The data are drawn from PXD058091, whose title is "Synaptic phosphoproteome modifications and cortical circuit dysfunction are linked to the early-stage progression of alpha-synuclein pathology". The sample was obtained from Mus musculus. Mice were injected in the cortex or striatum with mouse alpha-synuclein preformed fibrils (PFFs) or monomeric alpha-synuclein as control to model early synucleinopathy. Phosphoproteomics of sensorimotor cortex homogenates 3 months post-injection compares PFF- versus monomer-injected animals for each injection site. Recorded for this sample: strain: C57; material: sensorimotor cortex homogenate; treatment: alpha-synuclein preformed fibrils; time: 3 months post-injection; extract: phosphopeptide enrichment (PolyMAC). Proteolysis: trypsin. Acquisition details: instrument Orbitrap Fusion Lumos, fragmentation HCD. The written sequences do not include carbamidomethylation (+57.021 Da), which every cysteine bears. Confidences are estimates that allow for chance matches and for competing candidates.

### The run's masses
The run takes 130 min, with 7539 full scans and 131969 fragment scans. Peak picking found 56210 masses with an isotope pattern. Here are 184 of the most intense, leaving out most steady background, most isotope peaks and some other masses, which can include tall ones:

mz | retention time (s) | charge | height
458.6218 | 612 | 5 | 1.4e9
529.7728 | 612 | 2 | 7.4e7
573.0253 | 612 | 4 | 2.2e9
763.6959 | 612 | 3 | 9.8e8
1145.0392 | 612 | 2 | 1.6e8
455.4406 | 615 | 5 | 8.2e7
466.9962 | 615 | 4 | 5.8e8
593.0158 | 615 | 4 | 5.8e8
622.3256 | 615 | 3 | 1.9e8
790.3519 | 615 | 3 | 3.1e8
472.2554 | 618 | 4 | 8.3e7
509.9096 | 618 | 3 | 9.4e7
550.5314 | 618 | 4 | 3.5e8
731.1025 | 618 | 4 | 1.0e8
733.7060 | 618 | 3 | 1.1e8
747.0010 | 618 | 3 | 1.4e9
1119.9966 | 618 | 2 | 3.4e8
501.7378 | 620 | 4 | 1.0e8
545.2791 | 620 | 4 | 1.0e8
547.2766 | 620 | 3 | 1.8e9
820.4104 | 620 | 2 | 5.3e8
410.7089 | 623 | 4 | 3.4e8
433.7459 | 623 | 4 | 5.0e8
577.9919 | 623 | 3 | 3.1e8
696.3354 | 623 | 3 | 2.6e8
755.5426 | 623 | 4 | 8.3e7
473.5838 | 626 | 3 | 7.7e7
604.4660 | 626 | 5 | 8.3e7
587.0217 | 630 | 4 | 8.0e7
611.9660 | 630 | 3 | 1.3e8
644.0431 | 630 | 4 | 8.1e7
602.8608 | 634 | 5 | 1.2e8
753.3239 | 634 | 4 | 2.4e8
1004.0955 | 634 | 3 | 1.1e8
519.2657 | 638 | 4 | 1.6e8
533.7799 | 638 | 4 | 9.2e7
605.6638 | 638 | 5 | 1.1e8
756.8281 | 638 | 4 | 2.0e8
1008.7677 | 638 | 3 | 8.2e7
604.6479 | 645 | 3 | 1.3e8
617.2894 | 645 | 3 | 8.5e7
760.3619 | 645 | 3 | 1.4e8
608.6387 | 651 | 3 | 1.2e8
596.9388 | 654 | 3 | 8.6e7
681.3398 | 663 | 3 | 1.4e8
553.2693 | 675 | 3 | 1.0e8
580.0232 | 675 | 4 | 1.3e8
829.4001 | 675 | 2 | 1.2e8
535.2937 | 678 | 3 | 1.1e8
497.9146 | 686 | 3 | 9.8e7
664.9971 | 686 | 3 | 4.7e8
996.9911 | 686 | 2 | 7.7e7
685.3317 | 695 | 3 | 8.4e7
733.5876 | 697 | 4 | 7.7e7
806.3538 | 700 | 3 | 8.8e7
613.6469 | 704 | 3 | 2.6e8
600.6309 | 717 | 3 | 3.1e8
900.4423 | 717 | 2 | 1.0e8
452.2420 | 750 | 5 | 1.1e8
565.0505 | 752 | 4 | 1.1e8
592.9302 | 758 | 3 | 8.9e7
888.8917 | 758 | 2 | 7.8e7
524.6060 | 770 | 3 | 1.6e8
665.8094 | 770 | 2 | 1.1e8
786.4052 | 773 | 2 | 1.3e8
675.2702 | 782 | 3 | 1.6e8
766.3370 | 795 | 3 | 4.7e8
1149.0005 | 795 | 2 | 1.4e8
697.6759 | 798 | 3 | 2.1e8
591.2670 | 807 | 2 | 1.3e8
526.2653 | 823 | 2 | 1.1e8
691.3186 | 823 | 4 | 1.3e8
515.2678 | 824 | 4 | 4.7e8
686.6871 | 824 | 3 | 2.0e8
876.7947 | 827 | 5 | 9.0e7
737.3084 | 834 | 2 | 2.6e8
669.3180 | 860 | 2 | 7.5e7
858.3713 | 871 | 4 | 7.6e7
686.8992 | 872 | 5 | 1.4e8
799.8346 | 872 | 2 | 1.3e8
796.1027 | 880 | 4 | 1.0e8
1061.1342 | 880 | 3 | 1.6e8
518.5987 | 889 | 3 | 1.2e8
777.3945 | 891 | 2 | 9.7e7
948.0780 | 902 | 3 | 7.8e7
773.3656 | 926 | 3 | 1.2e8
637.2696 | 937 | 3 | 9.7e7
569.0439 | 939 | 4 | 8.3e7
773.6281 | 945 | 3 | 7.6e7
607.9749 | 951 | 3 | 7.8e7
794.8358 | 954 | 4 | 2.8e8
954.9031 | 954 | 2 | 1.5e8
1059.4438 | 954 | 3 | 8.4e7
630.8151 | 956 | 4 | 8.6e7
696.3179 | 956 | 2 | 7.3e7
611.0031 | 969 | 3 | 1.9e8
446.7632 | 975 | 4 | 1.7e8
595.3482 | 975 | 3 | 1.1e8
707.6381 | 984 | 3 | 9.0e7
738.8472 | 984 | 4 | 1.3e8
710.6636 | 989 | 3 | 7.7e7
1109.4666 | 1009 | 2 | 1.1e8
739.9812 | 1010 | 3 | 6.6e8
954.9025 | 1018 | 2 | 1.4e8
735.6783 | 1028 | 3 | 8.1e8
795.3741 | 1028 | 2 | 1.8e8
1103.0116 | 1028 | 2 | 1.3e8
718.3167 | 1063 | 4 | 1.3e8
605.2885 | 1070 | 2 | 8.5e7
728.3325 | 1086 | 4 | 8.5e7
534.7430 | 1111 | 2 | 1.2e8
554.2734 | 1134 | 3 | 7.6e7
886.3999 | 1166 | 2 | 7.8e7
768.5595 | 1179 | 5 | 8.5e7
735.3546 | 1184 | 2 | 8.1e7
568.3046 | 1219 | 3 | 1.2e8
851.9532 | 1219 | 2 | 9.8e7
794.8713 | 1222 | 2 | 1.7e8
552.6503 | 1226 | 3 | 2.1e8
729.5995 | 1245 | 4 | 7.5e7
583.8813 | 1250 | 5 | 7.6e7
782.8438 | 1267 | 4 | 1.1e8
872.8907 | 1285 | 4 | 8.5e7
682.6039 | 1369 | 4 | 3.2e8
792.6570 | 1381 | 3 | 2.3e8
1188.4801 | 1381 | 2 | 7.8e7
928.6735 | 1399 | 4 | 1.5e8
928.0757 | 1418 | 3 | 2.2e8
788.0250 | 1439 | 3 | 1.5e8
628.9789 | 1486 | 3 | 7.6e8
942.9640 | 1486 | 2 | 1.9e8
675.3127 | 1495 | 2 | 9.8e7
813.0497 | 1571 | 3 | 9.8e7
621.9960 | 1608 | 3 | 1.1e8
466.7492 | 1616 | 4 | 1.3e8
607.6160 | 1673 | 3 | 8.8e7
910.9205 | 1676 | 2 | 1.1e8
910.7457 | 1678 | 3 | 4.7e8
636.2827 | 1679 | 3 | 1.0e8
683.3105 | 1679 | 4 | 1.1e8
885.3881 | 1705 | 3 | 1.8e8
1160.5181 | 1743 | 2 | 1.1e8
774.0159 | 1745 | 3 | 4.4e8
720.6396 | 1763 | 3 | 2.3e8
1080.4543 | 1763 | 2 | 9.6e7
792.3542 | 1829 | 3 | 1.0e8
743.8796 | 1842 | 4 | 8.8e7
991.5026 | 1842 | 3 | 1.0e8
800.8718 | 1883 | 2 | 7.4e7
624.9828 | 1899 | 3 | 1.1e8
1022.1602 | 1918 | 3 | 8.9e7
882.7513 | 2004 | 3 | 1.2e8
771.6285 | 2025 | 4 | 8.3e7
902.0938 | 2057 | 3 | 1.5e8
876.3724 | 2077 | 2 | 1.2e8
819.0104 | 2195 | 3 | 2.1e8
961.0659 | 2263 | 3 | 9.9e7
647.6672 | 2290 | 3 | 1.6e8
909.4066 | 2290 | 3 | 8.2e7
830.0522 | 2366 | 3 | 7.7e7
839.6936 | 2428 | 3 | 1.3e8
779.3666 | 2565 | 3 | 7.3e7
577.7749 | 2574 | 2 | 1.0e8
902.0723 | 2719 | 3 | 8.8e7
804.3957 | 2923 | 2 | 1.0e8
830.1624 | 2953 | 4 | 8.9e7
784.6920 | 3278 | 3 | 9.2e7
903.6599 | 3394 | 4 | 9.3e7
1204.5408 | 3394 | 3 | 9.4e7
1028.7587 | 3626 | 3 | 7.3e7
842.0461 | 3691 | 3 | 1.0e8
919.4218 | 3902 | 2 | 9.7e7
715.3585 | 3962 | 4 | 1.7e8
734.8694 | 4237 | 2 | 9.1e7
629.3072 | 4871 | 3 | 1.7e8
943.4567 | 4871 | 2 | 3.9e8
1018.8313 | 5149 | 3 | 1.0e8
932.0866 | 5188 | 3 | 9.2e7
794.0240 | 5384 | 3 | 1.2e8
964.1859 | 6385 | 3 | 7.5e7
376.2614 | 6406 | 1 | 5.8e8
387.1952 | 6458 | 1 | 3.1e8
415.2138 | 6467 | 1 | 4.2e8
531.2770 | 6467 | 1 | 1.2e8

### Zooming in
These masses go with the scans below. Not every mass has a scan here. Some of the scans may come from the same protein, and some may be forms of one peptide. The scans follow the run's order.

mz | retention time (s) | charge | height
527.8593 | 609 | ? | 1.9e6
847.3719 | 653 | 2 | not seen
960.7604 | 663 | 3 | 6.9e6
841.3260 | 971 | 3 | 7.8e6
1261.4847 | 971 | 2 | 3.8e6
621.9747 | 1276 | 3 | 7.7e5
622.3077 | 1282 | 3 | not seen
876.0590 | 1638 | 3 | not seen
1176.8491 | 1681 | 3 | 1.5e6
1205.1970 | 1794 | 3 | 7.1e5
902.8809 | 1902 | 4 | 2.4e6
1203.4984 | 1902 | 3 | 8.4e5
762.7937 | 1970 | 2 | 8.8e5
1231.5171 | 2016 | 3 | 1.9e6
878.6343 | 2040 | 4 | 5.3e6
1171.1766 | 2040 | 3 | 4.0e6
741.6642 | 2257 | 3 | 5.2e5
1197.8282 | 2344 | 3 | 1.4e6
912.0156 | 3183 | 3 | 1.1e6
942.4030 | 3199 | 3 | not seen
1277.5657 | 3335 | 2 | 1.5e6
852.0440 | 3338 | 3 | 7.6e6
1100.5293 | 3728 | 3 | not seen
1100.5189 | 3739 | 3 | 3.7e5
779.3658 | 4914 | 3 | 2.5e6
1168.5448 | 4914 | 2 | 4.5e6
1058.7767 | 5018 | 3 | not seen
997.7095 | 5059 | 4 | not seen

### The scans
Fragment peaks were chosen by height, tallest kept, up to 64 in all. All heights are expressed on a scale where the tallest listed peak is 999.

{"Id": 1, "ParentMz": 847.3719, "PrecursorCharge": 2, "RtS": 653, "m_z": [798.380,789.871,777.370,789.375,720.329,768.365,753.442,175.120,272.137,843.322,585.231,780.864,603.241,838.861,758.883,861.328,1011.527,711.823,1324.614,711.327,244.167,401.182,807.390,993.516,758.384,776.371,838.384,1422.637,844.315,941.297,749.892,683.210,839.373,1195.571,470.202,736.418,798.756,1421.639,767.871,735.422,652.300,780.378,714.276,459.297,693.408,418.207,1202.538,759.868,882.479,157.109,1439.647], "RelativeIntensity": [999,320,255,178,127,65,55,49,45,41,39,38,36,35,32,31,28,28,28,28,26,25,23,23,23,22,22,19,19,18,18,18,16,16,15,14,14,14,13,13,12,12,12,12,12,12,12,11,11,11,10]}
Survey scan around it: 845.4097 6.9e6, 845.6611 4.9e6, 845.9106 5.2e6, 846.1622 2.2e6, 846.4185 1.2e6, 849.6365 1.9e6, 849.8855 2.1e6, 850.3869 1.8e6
Fragment matches:
y1 +R: 175.12
y6: 753.44
y7 +E: 882.48
y8 +E: 1011.53
b2 +RD: 272.14
b3 +E: 401.18
b5 +S(ph)D: 683.21
b7 +EE: 941.30
y1-H2O: 157.11
y6-H2O: 735.42
y6-NH3: 736.42
y8-H2O: 993.52
y10-H3PO4: 1195.57
y11-H3PO4: 1324.61
y12-H3PO4: 1439.65
y12-H3PO4++: 720.33
b4-H3PO4: 470.20
b5-H3PO4: 585.23
b6-H3PO4: 714.28
b7-H3PO4: 843.32
b12-H3PO4: 1421.64
b12-H3PO4++: 711.33
parent-H3PO4++: 798.38
parent-NH3++: 838.86
b12-H3PO4++ isotope: 711.82
b12-H3PO4 isotope: 1422.64
Peptide call: RDES(ph)DEEPPRVER
Assignment confidence: 0.99
Other candidates: none
Protein: RIKEN cDNA 2900026A02 gene (2900026A02Rik, A0A1B0GR85)

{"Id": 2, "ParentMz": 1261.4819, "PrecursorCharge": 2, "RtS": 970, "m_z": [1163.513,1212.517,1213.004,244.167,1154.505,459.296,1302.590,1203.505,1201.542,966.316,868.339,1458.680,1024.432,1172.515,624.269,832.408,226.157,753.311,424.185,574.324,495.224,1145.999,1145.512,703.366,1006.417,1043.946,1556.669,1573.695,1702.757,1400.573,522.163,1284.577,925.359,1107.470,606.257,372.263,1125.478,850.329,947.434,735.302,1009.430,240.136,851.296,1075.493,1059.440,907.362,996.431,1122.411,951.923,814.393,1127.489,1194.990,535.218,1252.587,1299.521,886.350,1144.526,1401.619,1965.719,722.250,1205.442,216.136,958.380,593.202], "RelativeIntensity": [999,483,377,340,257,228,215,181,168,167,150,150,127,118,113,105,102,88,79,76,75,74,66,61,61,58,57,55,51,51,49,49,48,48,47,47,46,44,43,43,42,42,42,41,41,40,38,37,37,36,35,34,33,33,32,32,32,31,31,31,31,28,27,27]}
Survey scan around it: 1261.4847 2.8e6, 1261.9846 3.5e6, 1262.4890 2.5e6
Fragment matches:
y2 +PK: 244.17
y3 +K: 372.26
y4 +S: 459.30
y5 +D: 574.32
y6 +E: 703.37
y7 +E: 832.41
y8 +D: 947.43
y9 +Q: 1075.49
y11 +GS(ph): 1299.52
y12 +T: 1400.57
y14 +GV: 1556.67
b2 +(pyro)-QK: 240.14
b4 +S(ph)D: 522.16
b5 +A: 593.20
b6 +E: 722.25
b7 +E: 851.30
b8 +D: 966.32
b10 +GV: 1122.41
y2-H2O: 226.16
y7-H2O: 814.39
y10-H3PO4: 1144.53
y11-H3PO4: 1201.54
y12-H3PO4: 1302.59
y14-H3PO4: 1458.68
y15-H3PO4: 1573.70
y16-H3PO4: 1702.76
y18-H3PO4++: 951.92
y19-H3PO4++: 1009.43
b4-H3PO4: 424.19
b5-H3PO4: 495.22
b6-H3PO4: 624.27
b7-H3PO4: 753.31
b8-H3PO4: 868.34
b9-H3PO4: 925.36
b10-H3PO4: 1024.43
b11-H3PO4: 1125.48
b11-H2O: 1205.44
b18-H3PO4: 1965.72
internal-SK: 216.14
Peptide call: (pyro)-QKS(ph)DAEEDGVTGS(ph)QDEEDSKPK
Assignment confidence: 0.99
Other candidates: none
Protein: Calnexin (Canx, P35564)

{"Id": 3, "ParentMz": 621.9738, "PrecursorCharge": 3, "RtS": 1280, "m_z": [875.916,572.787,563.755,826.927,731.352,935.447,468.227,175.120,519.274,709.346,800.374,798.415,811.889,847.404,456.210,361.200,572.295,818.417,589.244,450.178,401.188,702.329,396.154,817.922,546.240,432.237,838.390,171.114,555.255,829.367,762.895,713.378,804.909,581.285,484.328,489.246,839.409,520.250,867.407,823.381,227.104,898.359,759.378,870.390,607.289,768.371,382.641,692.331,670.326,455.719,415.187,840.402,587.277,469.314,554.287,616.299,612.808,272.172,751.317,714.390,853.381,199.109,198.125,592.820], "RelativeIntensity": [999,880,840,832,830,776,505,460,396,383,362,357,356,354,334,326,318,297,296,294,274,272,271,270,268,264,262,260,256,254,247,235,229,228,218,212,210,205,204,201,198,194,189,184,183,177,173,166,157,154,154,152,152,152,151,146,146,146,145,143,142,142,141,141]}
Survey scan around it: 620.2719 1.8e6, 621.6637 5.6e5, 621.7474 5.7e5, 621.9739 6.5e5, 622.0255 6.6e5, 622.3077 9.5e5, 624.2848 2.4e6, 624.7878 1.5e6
Fragment matches:
y1 +R: 175.12
y4 +PVL: 484.33
y8++: 489.25
y13++: 768.37
y14++ +S: 811.89
y15++ +A: 847.40
y16++ +G: 875.92
b2 +IG: 171.11
y14-H3PO4++: 762.90
y15-H3PO4++: 798.42
y15-H2O++: 838.39
y16-H3PO4++: 826.93
y16-NH3++: 867.41
b9-NH3: 870.39
parent-NH3+++: 616.30
Peptide call: IGASSERDAPQTS(ph)PVLR
Assignment confidence: 0.90
Other candidates: IGASSERDAPQT(ph)SPVLR - 0.10
These differ only in where the modification sits.
Protein: RIKEN cDNA 2900026A02 gene (2900026A02Rik, A0A1B0GR85)

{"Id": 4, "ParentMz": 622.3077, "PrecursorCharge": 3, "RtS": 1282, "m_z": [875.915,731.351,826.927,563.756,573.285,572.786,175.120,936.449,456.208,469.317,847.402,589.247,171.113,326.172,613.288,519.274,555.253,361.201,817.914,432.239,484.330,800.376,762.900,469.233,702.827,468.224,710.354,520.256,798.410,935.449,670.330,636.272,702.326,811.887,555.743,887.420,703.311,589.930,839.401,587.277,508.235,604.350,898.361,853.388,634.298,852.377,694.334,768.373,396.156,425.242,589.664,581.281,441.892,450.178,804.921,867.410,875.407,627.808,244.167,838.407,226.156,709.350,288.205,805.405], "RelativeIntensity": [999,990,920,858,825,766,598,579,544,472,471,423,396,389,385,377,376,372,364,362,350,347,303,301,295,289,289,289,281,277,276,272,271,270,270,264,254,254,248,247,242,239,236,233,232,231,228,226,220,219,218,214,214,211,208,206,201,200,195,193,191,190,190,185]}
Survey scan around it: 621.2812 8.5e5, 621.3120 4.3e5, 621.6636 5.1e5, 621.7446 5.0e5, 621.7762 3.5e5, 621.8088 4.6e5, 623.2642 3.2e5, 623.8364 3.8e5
Fragment matches:
y1 +R: 175.12
y2 +L: 288.21
y4 +PV: 484.33
y5++ +S(ph): 326.17
y13++: 768.37
y14++ +S: 811.89
y15++ +A: 847.40
y16++ +G: 875.92
b2 +IG: 171.11
b9: 887.42
y5-NH3: 634.30
y10-H2O++: 573.29
y14-H3PO4++: 762.90
y15-H3PO4++: 798.41
y15-H2O++: 838.41
y16-H3PO4++: 826.93
y16-NH3++: 867.41
Peptide call: IGASSERDAPQTS(ph)PVLR at M+1
Assignment confidence: 0.90
Other candidates: IGASSERDAPQT(ph)SPVLR at M+1 - 0.05
These differ only in where the modification sits.
Protein: RIKEN cDNA 2900026A02 gene (2900026A02Rik, A0A1B0GR85)

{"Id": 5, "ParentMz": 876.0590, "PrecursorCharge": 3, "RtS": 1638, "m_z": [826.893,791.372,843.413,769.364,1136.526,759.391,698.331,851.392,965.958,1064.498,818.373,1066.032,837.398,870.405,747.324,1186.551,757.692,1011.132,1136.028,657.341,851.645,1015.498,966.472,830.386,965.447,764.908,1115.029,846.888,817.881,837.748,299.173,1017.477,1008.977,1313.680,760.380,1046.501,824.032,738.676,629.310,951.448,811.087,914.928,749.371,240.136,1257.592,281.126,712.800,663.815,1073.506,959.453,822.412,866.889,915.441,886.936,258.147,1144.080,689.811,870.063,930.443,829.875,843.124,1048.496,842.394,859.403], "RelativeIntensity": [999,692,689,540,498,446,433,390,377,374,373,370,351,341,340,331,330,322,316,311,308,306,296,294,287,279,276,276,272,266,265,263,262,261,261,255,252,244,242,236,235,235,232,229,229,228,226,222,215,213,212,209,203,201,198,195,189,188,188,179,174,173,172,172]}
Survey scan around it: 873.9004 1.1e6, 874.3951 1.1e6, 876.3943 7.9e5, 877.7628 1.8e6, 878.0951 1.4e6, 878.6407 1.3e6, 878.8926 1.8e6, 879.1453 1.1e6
Fragment matches:
y6: 759.39
y8 +EE: 1017.48
y11 +PKA: 1313.68
y11++: 657.34
y13++ +SK: 764.91
y14++ +D: 822.41
y15++ +E: 886.94
y16++ +E: 951.45
y17++ +D: 1008.98
y21+++: 824.03
b3 +GVT: 258.15
y18-NH3++: 1064.50
y20-H3PO4++: 1136.03
y21-H3PO4++: 1186.55
b3-H2O: 240.14
parent-H2O+++: 870.06
parent-H2O+++ isotope: 870.41
y20-H3PO4++ isotope: 1136.53
Peptide call: GVTGS(ph)QDEEDSKPKAEEDEILNR
Assignment confidence: 0.85
Other candidates: GVT(ph)GSQDEEDSKPKAEEDEILNR - 0.05
These differ only in where the modification sits.
Protein: Calnexin (Canx, P35564)

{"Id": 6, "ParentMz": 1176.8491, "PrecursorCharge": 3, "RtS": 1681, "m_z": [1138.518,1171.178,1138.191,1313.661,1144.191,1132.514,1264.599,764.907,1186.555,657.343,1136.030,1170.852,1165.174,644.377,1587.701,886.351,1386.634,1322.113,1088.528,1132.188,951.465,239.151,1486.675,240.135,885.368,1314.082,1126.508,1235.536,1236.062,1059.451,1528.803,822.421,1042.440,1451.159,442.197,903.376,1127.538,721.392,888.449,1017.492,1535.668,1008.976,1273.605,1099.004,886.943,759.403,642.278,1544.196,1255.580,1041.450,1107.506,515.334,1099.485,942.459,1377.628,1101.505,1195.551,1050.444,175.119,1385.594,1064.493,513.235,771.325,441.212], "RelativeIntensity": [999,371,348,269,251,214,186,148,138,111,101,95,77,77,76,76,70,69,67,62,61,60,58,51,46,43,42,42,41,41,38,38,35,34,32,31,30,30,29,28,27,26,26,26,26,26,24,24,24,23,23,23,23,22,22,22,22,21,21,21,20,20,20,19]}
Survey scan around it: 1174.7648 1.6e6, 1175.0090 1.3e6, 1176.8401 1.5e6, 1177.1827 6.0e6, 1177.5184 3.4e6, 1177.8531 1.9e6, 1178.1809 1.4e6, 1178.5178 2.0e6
Relative to scan 5, the neutral mass is about 902.37 Da heavier. Recurring here: that scan's y6, y8, y11++, y13++, y14++, y15++, y16++ and y17++.
Fragment matches:
y1 +R: 175.12
y4 +ILN: 515.33
y5 +E: 644.38
y6 +D: 759.40
y7 +E: 888.45
y8 +E: 1017.49
y9 +A: 1088.53
y11++ +PK: 657.34
y12++ +K: 721.39
y13 +S: 1528.80
y13++: 764.91
y14++ +D: 822.42
y15++ +E: 886.94
y16++ +E: 951.47
y17++ +D: 1008.98
y21++: 1235.54
y27++: 1535.67
b8: 903.38
y16-H2O++: 942.46
y18-NH3++: 1064.49
y20-H3PO4++: 1136.03
y21-H3PO4++: 1186.56
y23-H3PO4++: 1264.60
y24-H3PO4++: 1322.11
y25-H3PO4++: 1386.63
y26-H3PO4++: 1451.16
y27-H3PO4++: 1486.68
y28-H3PO4++: 1544.20
y29-H3PO4++: 1587.70
b2-H2O: 239.15
b2-NH3: 240.14
b4-H2O: 441.21
b4-NH3: 442.20
b5-NH3: 513.24
b6-NH3: 642.28
b7-NH3: 771.33
b8-H2O: 885.37
b8-NH3: 886.35
b10-H2O: 1041.45
b10-NH3: 1042.44
parent-H3PO4+++: 1144.19
parent-H2O+++: 1170.85
parent-NH3+++: 1171.18
Peptide call: QKSDAEEDGVTGS(ph)QDEEDSKPKAEEDEILNR
Assignment confidence: 0.95
Other candidates: none
Protein: Calnexin (Canx, P35564)

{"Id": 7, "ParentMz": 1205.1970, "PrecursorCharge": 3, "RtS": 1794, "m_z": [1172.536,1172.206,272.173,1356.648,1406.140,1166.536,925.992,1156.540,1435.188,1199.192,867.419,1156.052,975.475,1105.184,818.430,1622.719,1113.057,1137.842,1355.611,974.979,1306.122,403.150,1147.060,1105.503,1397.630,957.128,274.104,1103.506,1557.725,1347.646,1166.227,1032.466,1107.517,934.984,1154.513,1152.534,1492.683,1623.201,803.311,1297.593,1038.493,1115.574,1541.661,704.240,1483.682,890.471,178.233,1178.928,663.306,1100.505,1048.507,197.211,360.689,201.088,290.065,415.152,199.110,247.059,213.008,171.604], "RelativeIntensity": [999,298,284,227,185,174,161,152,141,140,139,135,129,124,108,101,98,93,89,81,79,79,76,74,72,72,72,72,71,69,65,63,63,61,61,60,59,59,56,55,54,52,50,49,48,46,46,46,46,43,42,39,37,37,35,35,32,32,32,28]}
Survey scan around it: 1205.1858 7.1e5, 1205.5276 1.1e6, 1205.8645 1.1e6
Fragment matches:
y2 +PR: 272.17
y14++: 867.42
y16++ +SK: 974.98
y26++: 1483.68
b3 +SDA: 274.10
b4 +E: 403.15
b7 +EDG: 704.24
b8 +V: 803.31
y14-H3PO4++: 818.43
y16-H3PO4++: 925.99
y19-H2O++: 1152.53
y23-H3PO4++: 1306.12
y24-H3PO4++: 1356.65
parent-H3PO4+++: 1172.21
parent-NH3+++: 1199.19
y16++ isotope: 975.48
parent-H3PO4+++ isotope: 1172.54
Peptide call: SDAEEDGVTGSQDEEDSKPKAEEDEILNRS(ph)PR at M+1
Assignment confidence: 0.90
Other candidates: none
Protein: Calnexin (Canx, P35564)

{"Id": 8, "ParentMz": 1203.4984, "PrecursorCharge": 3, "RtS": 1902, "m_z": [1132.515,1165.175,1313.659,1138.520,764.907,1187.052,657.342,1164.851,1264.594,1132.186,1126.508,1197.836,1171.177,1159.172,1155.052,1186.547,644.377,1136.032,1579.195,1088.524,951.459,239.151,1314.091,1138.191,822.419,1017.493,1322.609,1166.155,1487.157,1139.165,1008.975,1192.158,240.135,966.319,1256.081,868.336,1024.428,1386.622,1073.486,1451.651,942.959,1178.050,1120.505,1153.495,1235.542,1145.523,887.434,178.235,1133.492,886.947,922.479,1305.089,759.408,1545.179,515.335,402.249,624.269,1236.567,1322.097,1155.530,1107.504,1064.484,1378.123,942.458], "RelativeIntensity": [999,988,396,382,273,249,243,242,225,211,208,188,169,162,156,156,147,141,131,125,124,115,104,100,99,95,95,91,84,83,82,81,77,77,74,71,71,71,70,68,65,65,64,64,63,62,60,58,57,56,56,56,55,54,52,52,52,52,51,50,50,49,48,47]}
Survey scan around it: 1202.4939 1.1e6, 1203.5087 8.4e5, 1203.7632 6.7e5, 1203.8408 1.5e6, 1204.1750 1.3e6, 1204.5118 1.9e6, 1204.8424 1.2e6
Against scan 6, the neutral mass is about 79.95 Da heavier. Shared peaks include that scan's y9, y11++, y13++, y14++, y15++, y16++, y17++ and y21++.
Fragment matches:
y3 +LNR: 402.25
y4 +I: 515.34
y5 +E: 644.38
y6 +D: 759.41
y8 +EE: 1017.49
y9 +A: 1088.52
y11 +PK: 1313.66
y11++: 657.34
y13++ +SK: 764.91
y14++ +D: 822.42
y15++ +E: 886.95
y16++ +E: 951.46
y17++ +D: 1008.98
y21++: 1235.54
y16-H2O++: 942.46
y16-NH3++: 942.96
y18-NH3++: 1064.48
y19-H3PO4++: 1107.50
y20-H3PO4++: 1136.03
y21-H3PO4++: 1186.55
y23-H3PO4++: 1264.59
y23-NH3++: 1305.09
y24-H3PO4++: 1322.10
y25-H3PO4++: 1386.62
b2-H2O: 239.15
b2-NH3: 240.14
b8-NH3: 966.32
parent-NH3+++: 1197.84
y21-H3PO4++ isotope: 1187.05
y24-H3PO4++ isotope: 1322.61
Peptide call: QKS(ph)DAEEDGVTGS(ph)QDEEDSKPKAEEDEILNR
Assignment confidence: 0.85
Other candidates: none
Protein: Calnexin (Canx, P35564)

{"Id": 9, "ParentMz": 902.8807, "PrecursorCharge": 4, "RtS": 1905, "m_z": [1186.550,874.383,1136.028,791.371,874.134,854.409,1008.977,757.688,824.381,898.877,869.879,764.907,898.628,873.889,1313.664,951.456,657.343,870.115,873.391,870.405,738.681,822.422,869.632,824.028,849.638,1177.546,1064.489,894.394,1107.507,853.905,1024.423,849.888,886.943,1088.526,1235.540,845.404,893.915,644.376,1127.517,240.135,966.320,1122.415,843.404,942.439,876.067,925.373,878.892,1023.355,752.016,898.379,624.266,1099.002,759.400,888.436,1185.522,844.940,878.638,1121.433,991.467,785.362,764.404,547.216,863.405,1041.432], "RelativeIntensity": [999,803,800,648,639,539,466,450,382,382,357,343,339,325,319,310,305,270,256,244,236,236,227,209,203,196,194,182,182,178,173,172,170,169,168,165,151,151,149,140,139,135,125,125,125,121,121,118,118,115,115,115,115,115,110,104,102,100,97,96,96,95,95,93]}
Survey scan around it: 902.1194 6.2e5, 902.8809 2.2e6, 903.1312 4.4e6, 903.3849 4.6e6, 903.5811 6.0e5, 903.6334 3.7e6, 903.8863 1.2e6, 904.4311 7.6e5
The same neutral mass as scan 8, at another charge and at about the same time. Recurring here: that scan's y11, y11++, y13++, y14++, y15++, y16++, y17++ and y21++.
Fragment matches:
y5: 644.38
y6 +D: 759.40
y7 +E: 888.44
y9 +AE: 1088.53
y11 +PK: 1313.66
y11++: 657.34
y13++ +SK: 764.91
y14++ +D: 822.42
y15++ +E: 886.94
y16++ +E: 951.46
y17++ +D: 1008.98
y21++: 1235.54
y21+++: 824.03
y23+++ +GV: 876.07
y18-NH3++: 1064.49
y19-H3PO4++: 1107.51
y20-H3PO4++: 1136.03
y21-H3PO4++: 1186.55
b2-NH3: 240.14
b8-NH3: 966.32
b10-H2O: 1121.43
b10-NH3: 1122.42
parent-H2O++++: 898.38
parent-NH3++++: 898.63
parent-NH3++++ isotope: 898.88
Peptide call: QKS(ph)DAEEDGVTGS(ph)QDEEDSKPKAEEDEILNR
Assignment confidence: 0.85
Other candidates: none
Protein: Calnexin (Canx, P35564)

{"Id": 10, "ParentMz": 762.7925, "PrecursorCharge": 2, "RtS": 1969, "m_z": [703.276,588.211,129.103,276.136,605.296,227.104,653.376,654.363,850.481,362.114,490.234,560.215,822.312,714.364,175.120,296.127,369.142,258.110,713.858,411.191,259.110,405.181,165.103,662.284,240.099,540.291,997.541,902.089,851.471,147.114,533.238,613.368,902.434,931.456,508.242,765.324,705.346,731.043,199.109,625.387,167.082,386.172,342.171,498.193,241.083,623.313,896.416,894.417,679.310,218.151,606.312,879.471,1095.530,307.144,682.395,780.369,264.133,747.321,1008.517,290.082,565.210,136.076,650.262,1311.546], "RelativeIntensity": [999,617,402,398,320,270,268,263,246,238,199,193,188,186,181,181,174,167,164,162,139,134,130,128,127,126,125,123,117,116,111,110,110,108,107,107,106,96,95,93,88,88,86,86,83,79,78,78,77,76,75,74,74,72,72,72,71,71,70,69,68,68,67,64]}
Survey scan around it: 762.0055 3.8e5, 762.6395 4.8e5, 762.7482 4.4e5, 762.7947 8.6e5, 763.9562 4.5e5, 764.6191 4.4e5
Fragment matches:
y3 +PEP: 342.17
y6 +PPS(ph): 703.28
b2 +FQ: 276.14
b3 +E: 405.18
b4 +Q: 533.24
b5 +E: 662.28
b6 +C: 822.31
y2-H2O: 227.10
y4-H3PO4: 411.19
y5-H3PO4: 508.24
y5-H2O: 588.21
y6-H3PO4: 605.30
y7-H3PO4: 765.32
b2-NH3: 259.11
b11-H3PO4: 1311.55
internal-PPS(ph): 362.11
internal-QEQ: 386.17
Peptide call: FQEQECPPS(ph)PEP
Assignment confidence: 0.99
Other candidates: none
Protein: Ras-related protein R-Ras2 (Rras2, P62071)

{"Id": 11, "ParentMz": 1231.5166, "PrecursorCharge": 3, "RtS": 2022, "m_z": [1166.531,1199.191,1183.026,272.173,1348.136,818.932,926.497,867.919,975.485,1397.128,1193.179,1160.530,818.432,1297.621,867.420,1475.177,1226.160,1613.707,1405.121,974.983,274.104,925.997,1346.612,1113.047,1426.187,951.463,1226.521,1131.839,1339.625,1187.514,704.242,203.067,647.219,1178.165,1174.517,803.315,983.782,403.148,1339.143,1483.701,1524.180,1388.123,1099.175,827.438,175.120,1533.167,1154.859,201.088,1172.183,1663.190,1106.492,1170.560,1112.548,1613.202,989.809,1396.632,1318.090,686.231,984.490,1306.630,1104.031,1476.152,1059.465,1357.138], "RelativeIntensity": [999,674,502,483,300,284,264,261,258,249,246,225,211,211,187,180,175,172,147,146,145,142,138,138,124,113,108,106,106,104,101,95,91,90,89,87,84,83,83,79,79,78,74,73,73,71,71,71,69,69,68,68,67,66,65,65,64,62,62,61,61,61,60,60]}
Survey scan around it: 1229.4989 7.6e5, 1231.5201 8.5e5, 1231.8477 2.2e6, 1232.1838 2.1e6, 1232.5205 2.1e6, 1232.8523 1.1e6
Fragment matches:
y1 +R: 175.12
y2 +P: 272.17
y14++: 867.42
y16++ +SK: 974.98
b2 +SD: 203.07
b3 +A: 274.10
b4 +E: 403.15
b6 +ED: 647.22
b7 +G: 704.24
b8 +V: 803.32
y14-H3PO4++: 818.43
y16-H3PO4++: 926.00
y19-H3PO4++: 1112.55
y24-H3PO4++: 1396.63
b7-H2O: 686.23
y14-H3PO4++ isotope: 818.93
y14++ isotope: 867.92
y16-H3PO4++ isotope: 926.50
y16++ isotope: 975.49
y19-H3PO4++ isotope: 1113.05
Peptide call: SDAEEDGVTGS(ph)QDEEDSKPKAEEDEILNRS(ph)PR
Assignment confidence: 0.65
Other candidates: SDAEEDGVT(ph)GSQDEEDSKPKAEEDEILNRS(ph)PR - 0.20
These differ only in where the modification sits.
Protein: Calnexin (Canx, P35564)

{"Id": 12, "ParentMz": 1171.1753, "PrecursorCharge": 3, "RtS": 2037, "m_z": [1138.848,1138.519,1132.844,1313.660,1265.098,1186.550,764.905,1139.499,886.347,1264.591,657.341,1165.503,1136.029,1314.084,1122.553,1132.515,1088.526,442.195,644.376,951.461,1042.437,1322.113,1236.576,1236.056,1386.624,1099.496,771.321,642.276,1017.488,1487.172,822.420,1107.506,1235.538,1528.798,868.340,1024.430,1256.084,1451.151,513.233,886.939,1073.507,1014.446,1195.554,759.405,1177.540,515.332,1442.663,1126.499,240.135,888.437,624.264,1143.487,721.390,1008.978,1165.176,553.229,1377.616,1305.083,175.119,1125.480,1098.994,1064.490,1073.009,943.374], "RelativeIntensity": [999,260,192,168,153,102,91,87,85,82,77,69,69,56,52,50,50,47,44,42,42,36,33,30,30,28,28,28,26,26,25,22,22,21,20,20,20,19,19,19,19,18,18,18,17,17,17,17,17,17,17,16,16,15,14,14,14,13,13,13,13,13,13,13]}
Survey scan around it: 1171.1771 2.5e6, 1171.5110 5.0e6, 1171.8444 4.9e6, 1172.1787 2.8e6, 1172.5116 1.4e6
Against scan 6, the neutral mass is about 17.02 Da lighter. The peaks in common include scan 6's y12++, y13, y13++, y14++, y15++, y16++, y17++ and y21++. Shifted by that mass: that scan's b8 to 886.35.
Fragment matches:
y1 +R: 175.12
y4 +ILN: 515.33
y5 +E: 644.38
y6 +D: 759.41
y7 +E: 888.44
y8 +E: 1017.49
y9 +A: 1088.53
y11++ +PK: 657.34
y12++ +K: 721.39
y13 +S: 1528.80
y13++: 764.91
y14++ +D: 822.42
y15++ +E: 886.94
y16++ +E: 951.46
y17++ +D: 1008.98
y18++ +Q: 1073.01
y21++ +TGS(ph): 1235.54
b2 +(pyro)-QK: 240.14
b4 +SD: 442.20
b5 +A: 513.23
b6 +E: 642.28
b7 +E: 771.32
b8 +D: 886.35
b9 +G: 943.37
b10 +V: 1042.44
b11 +T: 1143.49
y18-NH3++: 1064.49
y19-H3PO4++: 1107.51
y20-H3PO4++: 1136.03
y21-H3PO4++: 1186.55
y23-H3PO4++: 1264.59
y23-NH3++: 1305.08
y24-H3PO4++: 1322.11
y25-H3PO4++: 1386.62
y26-H3PO4++: 1451.15
b6-H2O: 624.26
b8-H2O: 868.34
b10-H2O: 1024.43
b11-H2O: 1125.48
a10: 1014.45
parent-H3PO4+++: 1138.52
parent-H2O+++: 1165.18
parent-NH3+++: 1165.50
y18++ isotope: 1073.51
parent-H3PO4+++ isotope: 1138.85
y23-H3PO4++ isotope: 1265.10
Peptide call: (pyro)-QKSDAEEDGVTGS(ph)QDEEDSKPKAEEDEILNR
Assignment confidence: 0.99
Other candidates: none
Protein: Calnexin (Canx, P35564)

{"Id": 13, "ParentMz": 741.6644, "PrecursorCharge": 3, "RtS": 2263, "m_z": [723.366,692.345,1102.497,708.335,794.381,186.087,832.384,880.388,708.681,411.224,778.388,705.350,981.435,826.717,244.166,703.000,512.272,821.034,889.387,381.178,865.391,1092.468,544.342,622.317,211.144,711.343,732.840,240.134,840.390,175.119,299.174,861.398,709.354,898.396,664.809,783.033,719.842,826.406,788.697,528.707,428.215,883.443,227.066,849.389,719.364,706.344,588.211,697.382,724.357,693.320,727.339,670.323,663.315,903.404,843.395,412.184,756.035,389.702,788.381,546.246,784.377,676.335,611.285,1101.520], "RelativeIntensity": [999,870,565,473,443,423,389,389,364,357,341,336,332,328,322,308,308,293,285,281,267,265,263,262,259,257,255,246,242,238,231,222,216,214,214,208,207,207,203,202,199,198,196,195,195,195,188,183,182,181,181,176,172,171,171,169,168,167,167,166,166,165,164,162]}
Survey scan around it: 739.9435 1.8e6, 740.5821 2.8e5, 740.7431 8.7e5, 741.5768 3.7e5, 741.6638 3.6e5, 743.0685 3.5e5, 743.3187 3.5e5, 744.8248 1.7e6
Fragment matches:
y2 +PK: 244.17
y5 +SLS(ph): 611.29
y7++ +PD: 412.18
y8 +G: 880.39
y9 +T: 981.44
y16++: 898.40
b2 +AN: 186.09
b3 +I: 299.17
b4 +E: 428.22
y9-H3PO4: 883.44
y10-NH3: 1092.47
y10-H2O++: 546.25
y16-H3PO4++: 849.39
y16-H2O++: 889.39
internal-PCDSQ: 588.21
Peptide call: ANIEPCDSQVQTGPDSLS(ph)PK
Assignment confidence: 0.80
Other candidates: ANIEPCDSQVQTGPDS(ph)LSPK - 0.10
These differ only in where the modification sits.
Protein: RIKEN cDNA 2900026A02 gene (2900026A02Rik, A0A1B0GR85)

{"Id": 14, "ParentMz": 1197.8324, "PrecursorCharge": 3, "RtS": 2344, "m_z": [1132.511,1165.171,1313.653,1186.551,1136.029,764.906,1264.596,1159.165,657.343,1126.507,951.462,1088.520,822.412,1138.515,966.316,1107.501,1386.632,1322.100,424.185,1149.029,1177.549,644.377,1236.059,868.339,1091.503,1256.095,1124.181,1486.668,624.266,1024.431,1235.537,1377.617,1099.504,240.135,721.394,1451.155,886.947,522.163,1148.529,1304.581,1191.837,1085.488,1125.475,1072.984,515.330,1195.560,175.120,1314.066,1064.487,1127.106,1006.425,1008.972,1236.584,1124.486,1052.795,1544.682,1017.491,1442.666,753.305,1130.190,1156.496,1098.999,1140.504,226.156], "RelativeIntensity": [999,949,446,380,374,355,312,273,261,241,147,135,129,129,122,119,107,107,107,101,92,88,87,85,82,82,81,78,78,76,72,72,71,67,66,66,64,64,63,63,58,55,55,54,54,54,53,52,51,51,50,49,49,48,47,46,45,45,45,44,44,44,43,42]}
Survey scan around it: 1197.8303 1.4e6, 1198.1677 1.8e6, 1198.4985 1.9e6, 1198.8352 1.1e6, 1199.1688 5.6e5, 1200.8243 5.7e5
Compared with scan 12, this peptide measures about 79.97 Da heavier. Shared peaks include scan 12's y11++, y12++, y13++, y14++, y15++, y16++, y17++ and y21++. Shifted by that mass: that scan's b4 to 522.16, b8 to 966.32.
Fragment matches:
y1 +R: 175.12
y4 +ILN: 515.33
y5 +E: 644.38
y8 +EED: 1017.49
y9 +A: 1088.52
y11 +PK: 1313.65
y11++: 657.34
y12++ +K: 721.39
y13++ +S: 764.91
y14++ +D: 822.41
y15++ +E: 886.95
y16++ +E: 951.46
y17++ +D: 1008.97
y18++ +Q: 1072.98
y19++ +S(ph): 1156.50
y21++ +TG: 1235.54
b2 +(pyro)-QK: 240.14
b4 +S(ph)D: 522.16
b8: 966.32
y18-NH3++: 1064.49
y19-H3PO4++: 1107.50
y20-H3PO4++: 1136.03
y21-H3PO4++: 1186.55
y23-H3PO4++: 1264.60
y23-H2O++: 1304.58
y24-H3PO4++: 1322.10
y25-H3PO4++: 1386.63
y26-H3PO4++: 1451.16
y27-H3PO4++: 1486.67
b4-H3PO4: 424.19
b6-H3PO4: 624.27
b7-H3PO4: 753.31
b8-H3PO4: 868.34
b10-H3PO4: 1024.43
b11-H3PO4: 1125.48
parent-H3PO4+++: 1165.17
parent-H2O+++: 1191.84
internal-KP: 226.16
Peptide call: (pyro)-QKS(ph)DAEEDGVTGS(ph)QDEEDSKPKAEEDEILNR
Assignment confidence: 0.99
Other candidates: none
Protein: Calnexin (Canx, P35564)

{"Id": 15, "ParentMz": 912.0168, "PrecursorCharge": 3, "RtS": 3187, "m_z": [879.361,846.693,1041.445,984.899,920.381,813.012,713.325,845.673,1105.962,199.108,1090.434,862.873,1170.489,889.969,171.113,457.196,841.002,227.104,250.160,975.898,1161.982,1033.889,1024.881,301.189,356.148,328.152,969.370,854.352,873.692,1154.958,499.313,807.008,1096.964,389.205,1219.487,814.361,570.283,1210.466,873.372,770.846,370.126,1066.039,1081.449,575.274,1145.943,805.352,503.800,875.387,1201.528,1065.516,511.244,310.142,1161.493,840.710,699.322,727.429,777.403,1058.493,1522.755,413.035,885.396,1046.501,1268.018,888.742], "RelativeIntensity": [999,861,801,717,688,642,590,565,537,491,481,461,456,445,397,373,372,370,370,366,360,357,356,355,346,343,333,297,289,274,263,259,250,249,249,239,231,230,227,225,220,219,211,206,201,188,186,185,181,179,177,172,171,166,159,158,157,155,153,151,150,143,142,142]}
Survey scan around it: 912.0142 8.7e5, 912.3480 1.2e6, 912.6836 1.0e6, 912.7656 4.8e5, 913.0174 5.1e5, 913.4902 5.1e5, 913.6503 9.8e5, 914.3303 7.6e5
Fragment matches:
y6: 875.39
b2 +TP: 199.11
b3 +E: 328.15
b4 +E: 457.20
b5 +L: 570.28
b6 +E: 699.32
b7 +D: 814.36
y4-H3PO4: 499.31
y4-H3PO4++: 250.16
y6-H3PO4: 777.40
y6-H3PO4++: 389.21
y8-H3PO4++: 511.24
y9-H3PO4++: 575.27
y11-H3PO4++: 713.33
y12-H3PO4++: 770.85
y13-H3PO4++: 854.35
y15-H3PO4++: 969.37
y16-H3PO4++: 1033.89
y17-H3PO4++: 1090.43
y18-H3PO4++: 1154.96
y19-H3PO4++: 1219.49
y20-H3PO4++: 1268.02
b3-H2O: 310.14
a2: 171.11
parent-H3PO4+++: 879.36
internal-PEE: 356.15
Peptide call: TPEELEDDS(ph)DFEQEDYDVRS(ph)R
Assignment confidence: 0.99
Other candidates: none
Protein: Catenin alpha-2 (Ctnna2, Q61301)

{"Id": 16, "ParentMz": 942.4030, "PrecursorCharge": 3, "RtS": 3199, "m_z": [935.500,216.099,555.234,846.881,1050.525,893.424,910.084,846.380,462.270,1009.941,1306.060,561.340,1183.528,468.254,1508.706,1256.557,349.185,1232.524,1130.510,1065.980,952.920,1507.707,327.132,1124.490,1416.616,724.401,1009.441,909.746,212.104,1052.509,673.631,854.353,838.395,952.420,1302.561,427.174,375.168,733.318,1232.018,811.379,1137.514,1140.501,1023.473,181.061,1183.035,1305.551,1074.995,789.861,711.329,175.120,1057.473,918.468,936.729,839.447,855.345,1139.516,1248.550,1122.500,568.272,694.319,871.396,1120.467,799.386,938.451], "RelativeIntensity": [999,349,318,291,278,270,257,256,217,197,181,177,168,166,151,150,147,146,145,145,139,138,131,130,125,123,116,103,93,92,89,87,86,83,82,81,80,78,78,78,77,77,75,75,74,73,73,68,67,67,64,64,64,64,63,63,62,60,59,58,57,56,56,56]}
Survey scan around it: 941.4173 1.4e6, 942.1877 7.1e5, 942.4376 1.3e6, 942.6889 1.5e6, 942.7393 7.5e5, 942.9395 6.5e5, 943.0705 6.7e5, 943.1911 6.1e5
Fragment matches:
y6: 799.39
y8 +SH: 1023.47
y20++: 1232.02
y21++ +F: 1305.55
b2 +SQ: 216.10
y18-H3PO4++: 1075.00
y19-H3PO4++: 1139.52
y20-H3PO4++: 1183.04
y21-H3PO4++: 1256.56
parent-H3PO4+++: 909.75
parent-NH3+++: 936.73
parent-H3PO4+++ isotope: 910.08
y20-H3PO4++ isotope: 1183.53
y20++ isotope: 1232.52
y21++ isotope: 1306.06
Peptide call: SQFSESESRS(ph)PLEEESHSTWMFK
Assignment confidence: 0.55
Other candidates: SQFSES(ph)ESRSPLEEESHSTWMFK - 0.15; SQFSESES(ph)RSPLEEESHSTWMFK - 0.15
These differ only in where the modification sits.
Protein: RIKEN cDNA 2900026A02 gene (2900026A02Rik, A0A1B0GR85)

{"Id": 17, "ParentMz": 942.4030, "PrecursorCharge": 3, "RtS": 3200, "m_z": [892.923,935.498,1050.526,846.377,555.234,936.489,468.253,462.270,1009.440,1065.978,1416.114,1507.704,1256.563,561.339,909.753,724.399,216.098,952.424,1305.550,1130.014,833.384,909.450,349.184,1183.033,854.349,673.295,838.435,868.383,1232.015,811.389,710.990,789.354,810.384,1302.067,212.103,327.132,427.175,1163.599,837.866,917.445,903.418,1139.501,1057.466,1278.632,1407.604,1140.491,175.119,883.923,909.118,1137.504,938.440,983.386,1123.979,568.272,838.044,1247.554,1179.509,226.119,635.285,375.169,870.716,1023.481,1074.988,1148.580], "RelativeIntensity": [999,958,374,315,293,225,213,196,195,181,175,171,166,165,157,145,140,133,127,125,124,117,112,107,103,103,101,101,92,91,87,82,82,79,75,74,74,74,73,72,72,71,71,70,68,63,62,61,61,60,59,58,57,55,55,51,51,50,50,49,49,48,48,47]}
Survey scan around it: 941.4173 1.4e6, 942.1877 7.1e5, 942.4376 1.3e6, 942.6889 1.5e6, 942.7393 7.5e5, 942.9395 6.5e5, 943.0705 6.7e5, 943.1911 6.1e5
Fragment matches:
y8: 1023.48
y18++: 1123.98
y20++ +SE: 1232.02
y21++ +F: 1305.55
b2 +SQ: 216.10
y18-H3PO4++: 1074.99
y19-H3PO4++: 1139.50
y20-H3PO4++: 1183.03
y21-H3PO4++: 1256.56
Peptide call: SQFSESESRS(ph)PLEEESHSTWMFK
Assignment confidence: 0.35
Other candidates: SQFSES(ph)ESRSPLEEESHSTWMFK - 0.10; SQFSESES(ph)RSPLEEESHSTWMFK - 0.10
These differ only in where the modification sits.
Protein: RIKEN cDNA 2900026A02 gene (2900026A02Rik, A0A1B0GR85), if the peptide is right

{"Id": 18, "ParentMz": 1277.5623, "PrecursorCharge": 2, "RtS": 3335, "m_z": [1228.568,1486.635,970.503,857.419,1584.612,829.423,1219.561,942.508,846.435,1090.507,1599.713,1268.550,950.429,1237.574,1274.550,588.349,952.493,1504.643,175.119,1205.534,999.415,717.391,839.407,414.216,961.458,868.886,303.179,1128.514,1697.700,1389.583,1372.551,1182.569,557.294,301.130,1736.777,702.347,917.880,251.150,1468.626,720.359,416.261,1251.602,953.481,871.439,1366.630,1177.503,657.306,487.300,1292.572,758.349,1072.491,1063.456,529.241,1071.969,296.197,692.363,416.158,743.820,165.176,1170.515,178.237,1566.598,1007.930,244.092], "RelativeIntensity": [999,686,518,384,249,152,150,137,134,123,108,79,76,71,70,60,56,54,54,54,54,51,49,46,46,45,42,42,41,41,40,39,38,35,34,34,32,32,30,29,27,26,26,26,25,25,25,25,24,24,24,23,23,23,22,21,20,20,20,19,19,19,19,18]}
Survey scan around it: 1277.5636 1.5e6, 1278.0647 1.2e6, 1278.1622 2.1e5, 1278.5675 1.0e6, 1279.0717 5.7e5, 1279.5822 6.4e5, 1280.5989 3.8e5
Fragment matches:
y1 +R: 175.12
y2 +Q: 303.18
y3 +I: 416.26
y4 +A: 487.30
y5 +T: 588.35
y6 +E: 717.39
y7 +E: 846.44
y8 +D: 961.46
y9 +E: 1090.51
y10 +D: 1205.53
y13 +PDS(ph): 1584.61
y14 +L: 1697.70
y15++ +H: 917.88
y16++ +Y: 999.42
y19++ +LQD: 1177.50
b5: 557.29
b6 +Y: 720.36
b7 +H: 857.42
b8 +L: 970.50
y9-H2O: 1072.49
y11-H3PO4: 1274.55
y12-H3PO4: 1389.58
y13-H3PO4: 1486.64
y13-H2O: 1566.60
y13-H3PO4++: 743.82
y14-H3PO4: 1599.71
y15-H3PO4: 1736.78
y15-H3PO4++: 868.89
y16-H3PO4++: 950.43
y17-H3PO4++: 1007.93
y18-H3PO4++: 1071.97
y19-H3PO4++: 1128.51
b3-H2O: 296.20
b6-H2O: 702.35
b7-H2O: 839.41
b8-H2O: 952.49
b8-NH3: 953.48
b11-H3PO4: 1251.60
b12-H3PO4: 1366.63
a6: 692.36
a7: 829.42
a8: 942.51
parent-H3PO4++: 1228.57
parent-H2O++: 1268.55
internal-QD: 244.09
internal-HL: 251.15
internal-YH: 301.13
internal-YHL: 414.22
internal-DYH: 416.16
internal-DYHL: 529.24
Peptide call: VTLQDYHLPDS(ph)DEDEETAIQR
Assignment confidence: 0.99
Other candidates: none
Protein: Abscission/NoCut checkpoint regulator (Zfyve19, Q9DAZ9)

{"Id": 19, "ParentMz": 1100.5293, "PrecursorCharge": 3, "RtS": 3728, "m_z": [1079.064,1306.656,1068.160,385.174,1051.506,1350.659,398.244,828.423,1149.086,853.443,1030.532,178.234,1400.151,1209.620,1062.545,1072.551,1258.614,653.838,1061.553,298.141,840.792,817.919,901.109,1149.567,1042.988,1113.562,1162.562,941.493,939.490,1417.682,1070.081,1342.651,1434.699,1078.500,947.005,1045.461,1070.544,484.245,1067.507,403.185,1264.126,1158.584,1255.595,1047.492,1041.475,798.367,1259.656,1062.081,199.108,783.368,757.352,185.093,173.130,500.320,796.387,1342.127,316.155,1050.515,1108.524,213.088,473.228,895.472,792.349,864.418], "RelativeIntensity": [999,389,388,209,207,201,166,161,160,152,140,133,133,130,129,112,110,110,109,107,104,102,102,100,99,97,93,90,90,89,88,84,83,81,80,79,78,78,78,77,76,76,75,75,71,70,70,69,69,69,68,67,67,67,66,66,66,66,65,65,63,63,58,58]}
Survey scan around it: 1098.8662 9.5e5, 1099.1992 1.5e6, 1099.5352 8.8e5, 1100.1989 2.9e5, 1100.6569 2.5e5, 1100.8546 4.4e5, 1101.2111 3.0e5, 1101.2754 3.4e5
Fragment matches:
y4: 398.24
y9: 828.42
y10 +I: 941.49
y11 +M: 1072.55
y12 +H: 1209.62
y13 +P: 1306.66
y13++: 653.84
y14 +Q: 1434.70
y16++ +SL: 817.92
y17++ +A: 853.44
y21++: 1030.53
y22++ +P: 1079.06
y23++ +S(ph): 1162.56
y25++ +DA: 1255.60
b3 +DSL: 316.16
b4 +S: 403.19
y14-NH3: 1417.68
y22-NH3++: 1070.54
y23-H3PO4++: 1113.56
y24-H3PO4++: 1149.09
y28-H3PO4++: 1350.66
b3-H2O: 298.14
b4-H2O: 385.17
b5-H2O: 484.25
b11-H3PO4: 1045.46
internal-SP: 185.09
Peptide call: DSLSVSSNDAS(ph)PPASVASLQPHMIGAQSSPGPK
Assignment confidence: 0.90
Other candidates: none
Protein: Triple functional domain protein (Trio, Q0KL02)

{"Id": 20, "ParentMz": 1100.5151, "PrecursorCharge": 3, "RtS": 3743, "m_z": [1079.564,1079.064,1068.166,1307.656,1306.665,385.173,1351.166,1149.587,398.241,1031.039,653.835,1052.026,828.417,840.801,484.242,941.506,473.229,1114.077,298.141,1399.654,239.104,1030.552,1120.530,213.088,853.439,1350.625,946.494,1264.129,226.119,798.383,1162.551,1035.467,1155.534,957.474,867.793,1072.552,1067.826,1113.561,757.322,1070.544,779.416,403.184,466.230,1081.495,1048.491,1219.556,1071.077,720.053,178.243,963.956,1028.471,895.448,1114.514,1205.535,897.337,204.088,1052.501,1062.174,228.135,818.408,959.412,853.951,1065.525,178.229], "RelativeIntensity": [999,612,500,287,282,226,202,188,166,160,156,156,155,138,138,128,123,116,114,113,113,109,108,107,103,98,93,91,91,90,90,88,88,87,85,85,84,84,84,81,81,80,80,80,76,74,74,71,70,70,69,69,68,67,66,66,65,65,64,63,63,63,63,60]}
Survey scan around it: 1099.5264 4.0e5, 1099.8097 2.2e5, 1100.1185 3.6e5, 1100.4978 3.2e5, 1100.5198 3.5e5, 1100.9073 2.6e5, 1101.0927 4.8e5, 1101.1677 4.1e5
The same precursor as scan 19 and at about the same time. Shared peaks include scan 19's y10, y11, y13, y13++, y17++, y21++, y22++ and y23++.
Fragment matches:
y4: 398.24
y9: 828.42
y10 +I: 941.51
y11 +M: 1072.55
y13 +PH: 1306.67
y13++: 653.84
y17++: 853.44
y19++ +SV: 946.49
y21++ +PA: 1030.55
y22++ +P: 1079.06
y23++ +S(ph): 1162.55
y28++: 1399.65
y32+++: 1062.17
b4: 403.18
b22++: 1114.51
y22-NH3++: 1070.54
y23-H3PO4++: 1113.56
b3-H2O: 298.14
b4-H2O: 385.17
b5-H2O: 484.24
b10-NH3: 959.41
b22-H3PO4++: 1065.53
y22++ isotope: 1079.56
Peptide call: DSLSVSSNDAS(ph)PPASVASLQPHMIGAQSSPGPK
Assignment confidence: 0.85
Other candidates: none
Protein: Triple functional domain protein (Trio, Q0KL02)

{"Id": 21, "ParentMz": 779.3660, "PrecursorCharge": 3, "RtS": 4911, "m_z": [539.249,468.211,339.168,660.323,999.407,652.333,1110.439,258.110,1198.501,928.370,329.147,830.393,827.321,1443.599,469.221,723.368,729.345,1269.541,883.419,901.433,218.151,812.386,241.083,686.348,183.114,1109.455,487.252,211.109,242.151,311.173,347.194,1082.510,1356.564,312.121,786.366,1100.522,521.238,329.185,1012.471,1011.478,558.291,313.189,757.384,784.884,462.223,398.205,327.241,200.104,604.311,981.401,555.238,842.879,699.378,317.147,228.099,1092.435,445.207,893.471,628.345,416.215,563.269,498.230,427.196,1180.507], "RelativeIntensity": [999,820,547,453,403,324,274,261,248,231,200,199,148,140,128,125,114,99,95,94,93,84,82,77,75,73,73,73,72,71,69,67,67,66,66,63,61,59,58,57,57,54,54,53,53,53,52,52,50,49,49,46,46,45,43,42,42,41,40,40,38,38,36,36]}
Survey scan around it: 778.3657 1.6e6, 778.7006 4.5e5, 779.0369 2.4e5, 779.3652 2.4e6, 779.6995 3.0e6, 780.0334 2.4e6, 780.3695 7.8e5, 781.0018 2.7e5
Fragment matches:
y2 +AK: 218.15
y3 +E: 347.19
y4 +D: 462.22
y5 +T: 563.27
y6 +P: 660.32
y7 +S(ph): 827.32
y8 +T: 928.37
y9 +A: 999.41
y11 +AQ: 1198.50
y12 +A: 1269.54
y13 +S: 1356.56
y14 +S: 1443.60
y17++ +AGI: 842.88
b2 +(pyro)-QV: 211.11
b3 +Q: 339.17
b4 +E: 468.21
b5 +A: 539.25
b6 +I: 652.33
b7 +A: 723.37
b9 +GI: 893.47
y3-H2O: 329.19
y7-H3PO4: 729.35
y8-H3PO4: 830.39
y9-H3PO4: 901.43
y9-H2O: 981.40
y10-H2O: 1109.46
y10-NH3: 1110.44
y11-H3PO4: 1100.52
b5-H2O: 521.24
a2: 183.11
a3: 311.17
internal-AQ: 200.10
internal-IAG: 242.15
internal-QE: 258.11
internal-AIAG: 313.19
internal-SSAA: 317.15
internal-QEA: 329.15
Peptide call: (pyro)-QVQEAIAGISSAAQATS(ph)PTDEAK
Assignment confidence: 0.99
Other candidates: none
Protein: Catenin alpha-2 (Ctnna2, Q61301)

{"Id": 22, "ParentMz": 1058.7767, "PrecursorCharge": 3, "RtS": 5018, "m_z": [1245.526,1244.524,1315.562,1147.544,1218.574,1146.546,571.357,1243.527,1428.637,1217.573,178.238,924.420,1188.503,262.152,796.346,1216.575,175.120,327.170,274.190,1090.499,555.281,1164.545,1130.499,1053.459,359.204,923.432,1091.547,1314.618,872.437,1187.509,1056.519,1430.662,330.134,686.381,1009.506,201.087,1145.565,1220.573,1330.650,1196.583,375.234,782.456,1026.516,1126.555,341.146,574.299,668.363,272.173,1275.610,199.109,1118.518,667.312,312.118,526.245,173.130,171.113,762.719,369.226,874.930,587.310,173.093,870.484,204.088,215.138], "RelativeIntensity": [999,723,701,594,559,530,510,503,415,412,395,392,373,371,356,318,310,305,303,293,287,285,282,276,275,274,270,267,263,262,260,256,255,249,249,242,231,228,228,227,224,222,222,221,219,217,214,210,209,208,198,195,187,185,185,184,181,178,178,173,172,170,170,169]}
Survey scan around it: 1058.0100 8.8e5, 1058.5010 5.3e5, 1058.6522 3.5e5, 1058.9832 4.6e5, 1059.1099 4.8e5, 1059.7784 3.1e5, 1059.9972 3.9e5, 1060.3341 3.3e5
Fragment matches:
y1 +R: 175.12
y2 +V: 274.19
y5 +DYD: 667.31
y6 +E: 796.35
y7 +Q: 924.42
y8 +E: 1053.46
y10 +DF: 1315.56
b2 +AV: 171.11
b9: 1091.55
b10 +E: 1220.57
b20-H2O++: 1245.53
Peptide call: AVLMIRT(ph)PEELEDDS(ph)DFEQEDYDVR
Assignment confidence: 0.90
Other candidates: none
Protein: Catenin alpha-2 (Ctnna2, Q61301)

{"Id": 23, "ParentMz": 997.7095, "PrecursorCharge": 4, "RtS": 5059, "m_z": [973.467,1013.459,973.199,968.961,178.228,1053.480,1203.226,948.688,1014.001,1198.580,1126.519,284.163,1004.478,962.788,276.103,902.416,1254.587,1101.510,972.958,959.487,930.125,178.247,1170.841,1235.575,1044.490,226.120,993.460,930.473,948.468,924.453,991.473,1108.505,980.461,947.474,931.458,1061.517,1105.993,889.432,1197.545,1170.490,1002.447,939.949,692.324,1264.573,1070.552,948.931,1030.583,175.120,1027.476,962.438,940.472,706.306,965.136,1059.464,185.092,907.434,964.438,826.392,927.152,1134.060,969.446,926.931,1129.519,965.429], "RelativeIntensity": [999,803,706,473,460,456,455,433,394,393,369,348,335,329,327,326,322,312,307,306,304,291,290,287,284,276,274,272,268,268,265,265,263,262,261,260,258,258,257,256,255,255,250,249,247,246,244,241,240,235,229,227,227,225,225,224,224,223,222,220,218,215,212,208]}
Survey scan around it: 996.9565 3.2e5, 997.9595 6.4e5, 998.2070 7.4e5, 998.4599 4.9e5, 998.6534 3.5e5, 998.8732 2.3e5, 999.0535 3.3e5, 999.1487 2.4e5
Fragment matches:
y1 +R: 175.12
y18++: 1053.48
y31+++: 1203.23
y32+++ +P: 1235.58
y33+++ +S: 1264.57
b3 +VPS: 284.16
b10: 1013.46
b11 +L: 1126.52
b12 +Q: 1254.59
y9-H3PO4: 1002.45
y10-H3PO4: 1059.46
y17-H3PO4++: 939.95
y17-NH3++: 980.46
y18-H3PO4++: 1004.48
y18-H2O++: 1044.49
y19-NH3++: 1101.51
b11-H2O: 1108.51
parent-H3PO4++++: 973.20
parent-NH3++++: 993.46
Peptide call: VPSPVSSEDDLQEEEQLEQAIKEHLGPGSS(ph)QEMER
Assignment confidence: 0.45
Other candidates: VPSPVSSEDDLQEEEQLEQAIKEHLGPGS(ph)SQEMER - 0.40
These differ only in where the modification sits.
Protein: Secretogranin-2 (Scg2, Q03517)

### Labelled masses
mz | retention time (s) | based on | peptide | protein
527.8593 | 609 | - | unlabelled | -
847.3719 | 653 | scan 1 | RDES(ph)DEEPPRVER | RIKEN cDNA 2900026A02 gene (A0A1B0GR85)
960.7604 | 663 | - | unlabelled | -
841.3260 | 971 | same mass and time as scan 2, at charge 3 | (pyro)-QKS(ph)DAEEDGVTGS(ph)QDEEDSKPK | Canx
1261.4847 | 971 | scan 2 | (pyro)-QKS(ph)DAEEDGVTGS(ph)QDEEDSKPK | Canx
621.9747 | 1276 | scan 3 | IGASSERDAPQTS(ph)PVLR (site uncertain) | RIKEN cDNA 2900026A02 gene (A0A1B0GR85)
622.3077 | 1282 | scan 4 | IGASSERDAPQTS(ph)PVLR at M+1 (site uncertain) | RIKEN cDNA 2900026A02 gene (A0A1B0GR85)
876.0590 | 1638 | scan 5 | GVTGS(ph)QDEEDSKPKAEEDEILNR (site uncertain) | Canx
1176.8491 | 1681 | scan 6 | QKSDAEEDGVTGS(ph)QDEEDSKPKAEEDEILNR | Canx
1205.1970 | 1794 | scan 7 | SDAEEDGVTGSQDEEDSKPKAEEDEILNRS(ph)PR at M+1 | Canx
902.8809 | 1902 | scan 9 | QKS(ph)DAEEDGVTGS(ph)QDEEDSKPKAEEDEILNR | Canx
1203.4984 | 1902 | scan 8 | QKS(ph)DAEEDGVTGS(ph)QDEEDSKPKAEEDEILNR | Canx
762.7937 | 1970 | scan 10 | FQEQECPPS(ph)PEP | Rras2
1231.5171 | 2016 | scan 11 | SDAEEDGVTGS(ph)QDEEDSKPKAEEDEILNRS(ph)PR (site uncertain) | Canx
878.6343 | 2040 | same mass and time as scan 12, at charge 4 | (pyro)-QKSDAEEDGVTGS(ph)QDEEDSKPKAEEDEILNR | Canx
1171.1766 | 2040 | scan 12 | (pyro)-QKSDAEEDGVTGS(ph)QDEEDSKPKAEEDEILNR | Canx
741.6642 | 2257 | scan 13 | ANIEPCDSQVQTGPDSLS(ph)PK (site uncertain) | RIKEN cDNA 2900026A02 gene (A0A1B0GR85)
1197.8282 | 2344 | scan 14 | (pyro)-QKS(ph)DAEEDGVTGS(ph)QDEEDSKPKAEEDEILNR | Canx
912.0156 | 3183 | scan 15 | TPEELEDDS(ph)DFEQEDYDVRS(ph)R | Ctnna2
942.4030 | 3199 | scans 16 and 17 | SQFSESESRS(ph)PLEEESHSTWMFK (site uncertain) | RIKEN cDNA 2900026A02 gene (A0A1B0GR85)
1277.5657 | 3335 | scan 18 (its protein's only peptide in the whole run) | VTLQDYHLPDS(ph)DEDEETAIQR | Zfyve19 (rests on one peptide)
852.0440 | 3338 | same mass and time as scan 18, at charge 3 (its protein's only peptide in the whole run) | VTLQDYHLPDS(ph)DEDEETAIQR | Zfyve19 (rests on one peptide)
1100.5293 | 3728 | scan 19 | DSLSVSSNDAS(ph)PPASVASLQPHMIGAQSSPGPK | Trio
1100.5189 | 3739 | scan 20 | DSLSVSSNDAS(ph)PPASVASLQPHMIGAQSSPGPK | Trio
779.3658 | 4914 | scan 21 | (pyro)-QVQEAIAGISSAAQATS(ph)PTDEAK | Ctnna2
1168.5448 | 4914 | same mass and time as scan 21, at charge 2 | (pyro)-QVQEAIAGISSAAQATS(ph)PTDEAK | Ctnna2
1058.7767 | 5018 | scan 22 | AVLMIRT(ph)PEELEDDS(ph)DFEQEDYDVR | Ctnna2
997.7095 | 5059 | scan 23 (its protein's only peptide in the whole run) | VPSPVSSEDDLQEEEQLEQAIKEHLGPGSS(ph)QEMER (site uncertain) | Scg2 (rests on one peptide)

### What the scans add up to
- Scans 1, 3, 4, 13 and 16: 4 peptides of RIKEN cDNA 2900026A02 gene (2900026A02Rik, A0A1B0GR85). These scans cover residues 863-882, 1120-1136, 1629-1651 and 1661-1673 of its 1767 residues. Scan 17 may belong here too.
- Scans 2, 5, 6, 7, 8, 9, 11, 12 and 14: 4 peptides of Calnexin (Canx, P35564). These scans cover residues 551-584 of its 591 residues.
- Scans 15, 21 and 22: 3 peptides of Catenin alpha-2 (Ctnna2, Q61301). These scans cover residues 246-268 and 626-652 of its 953 residues.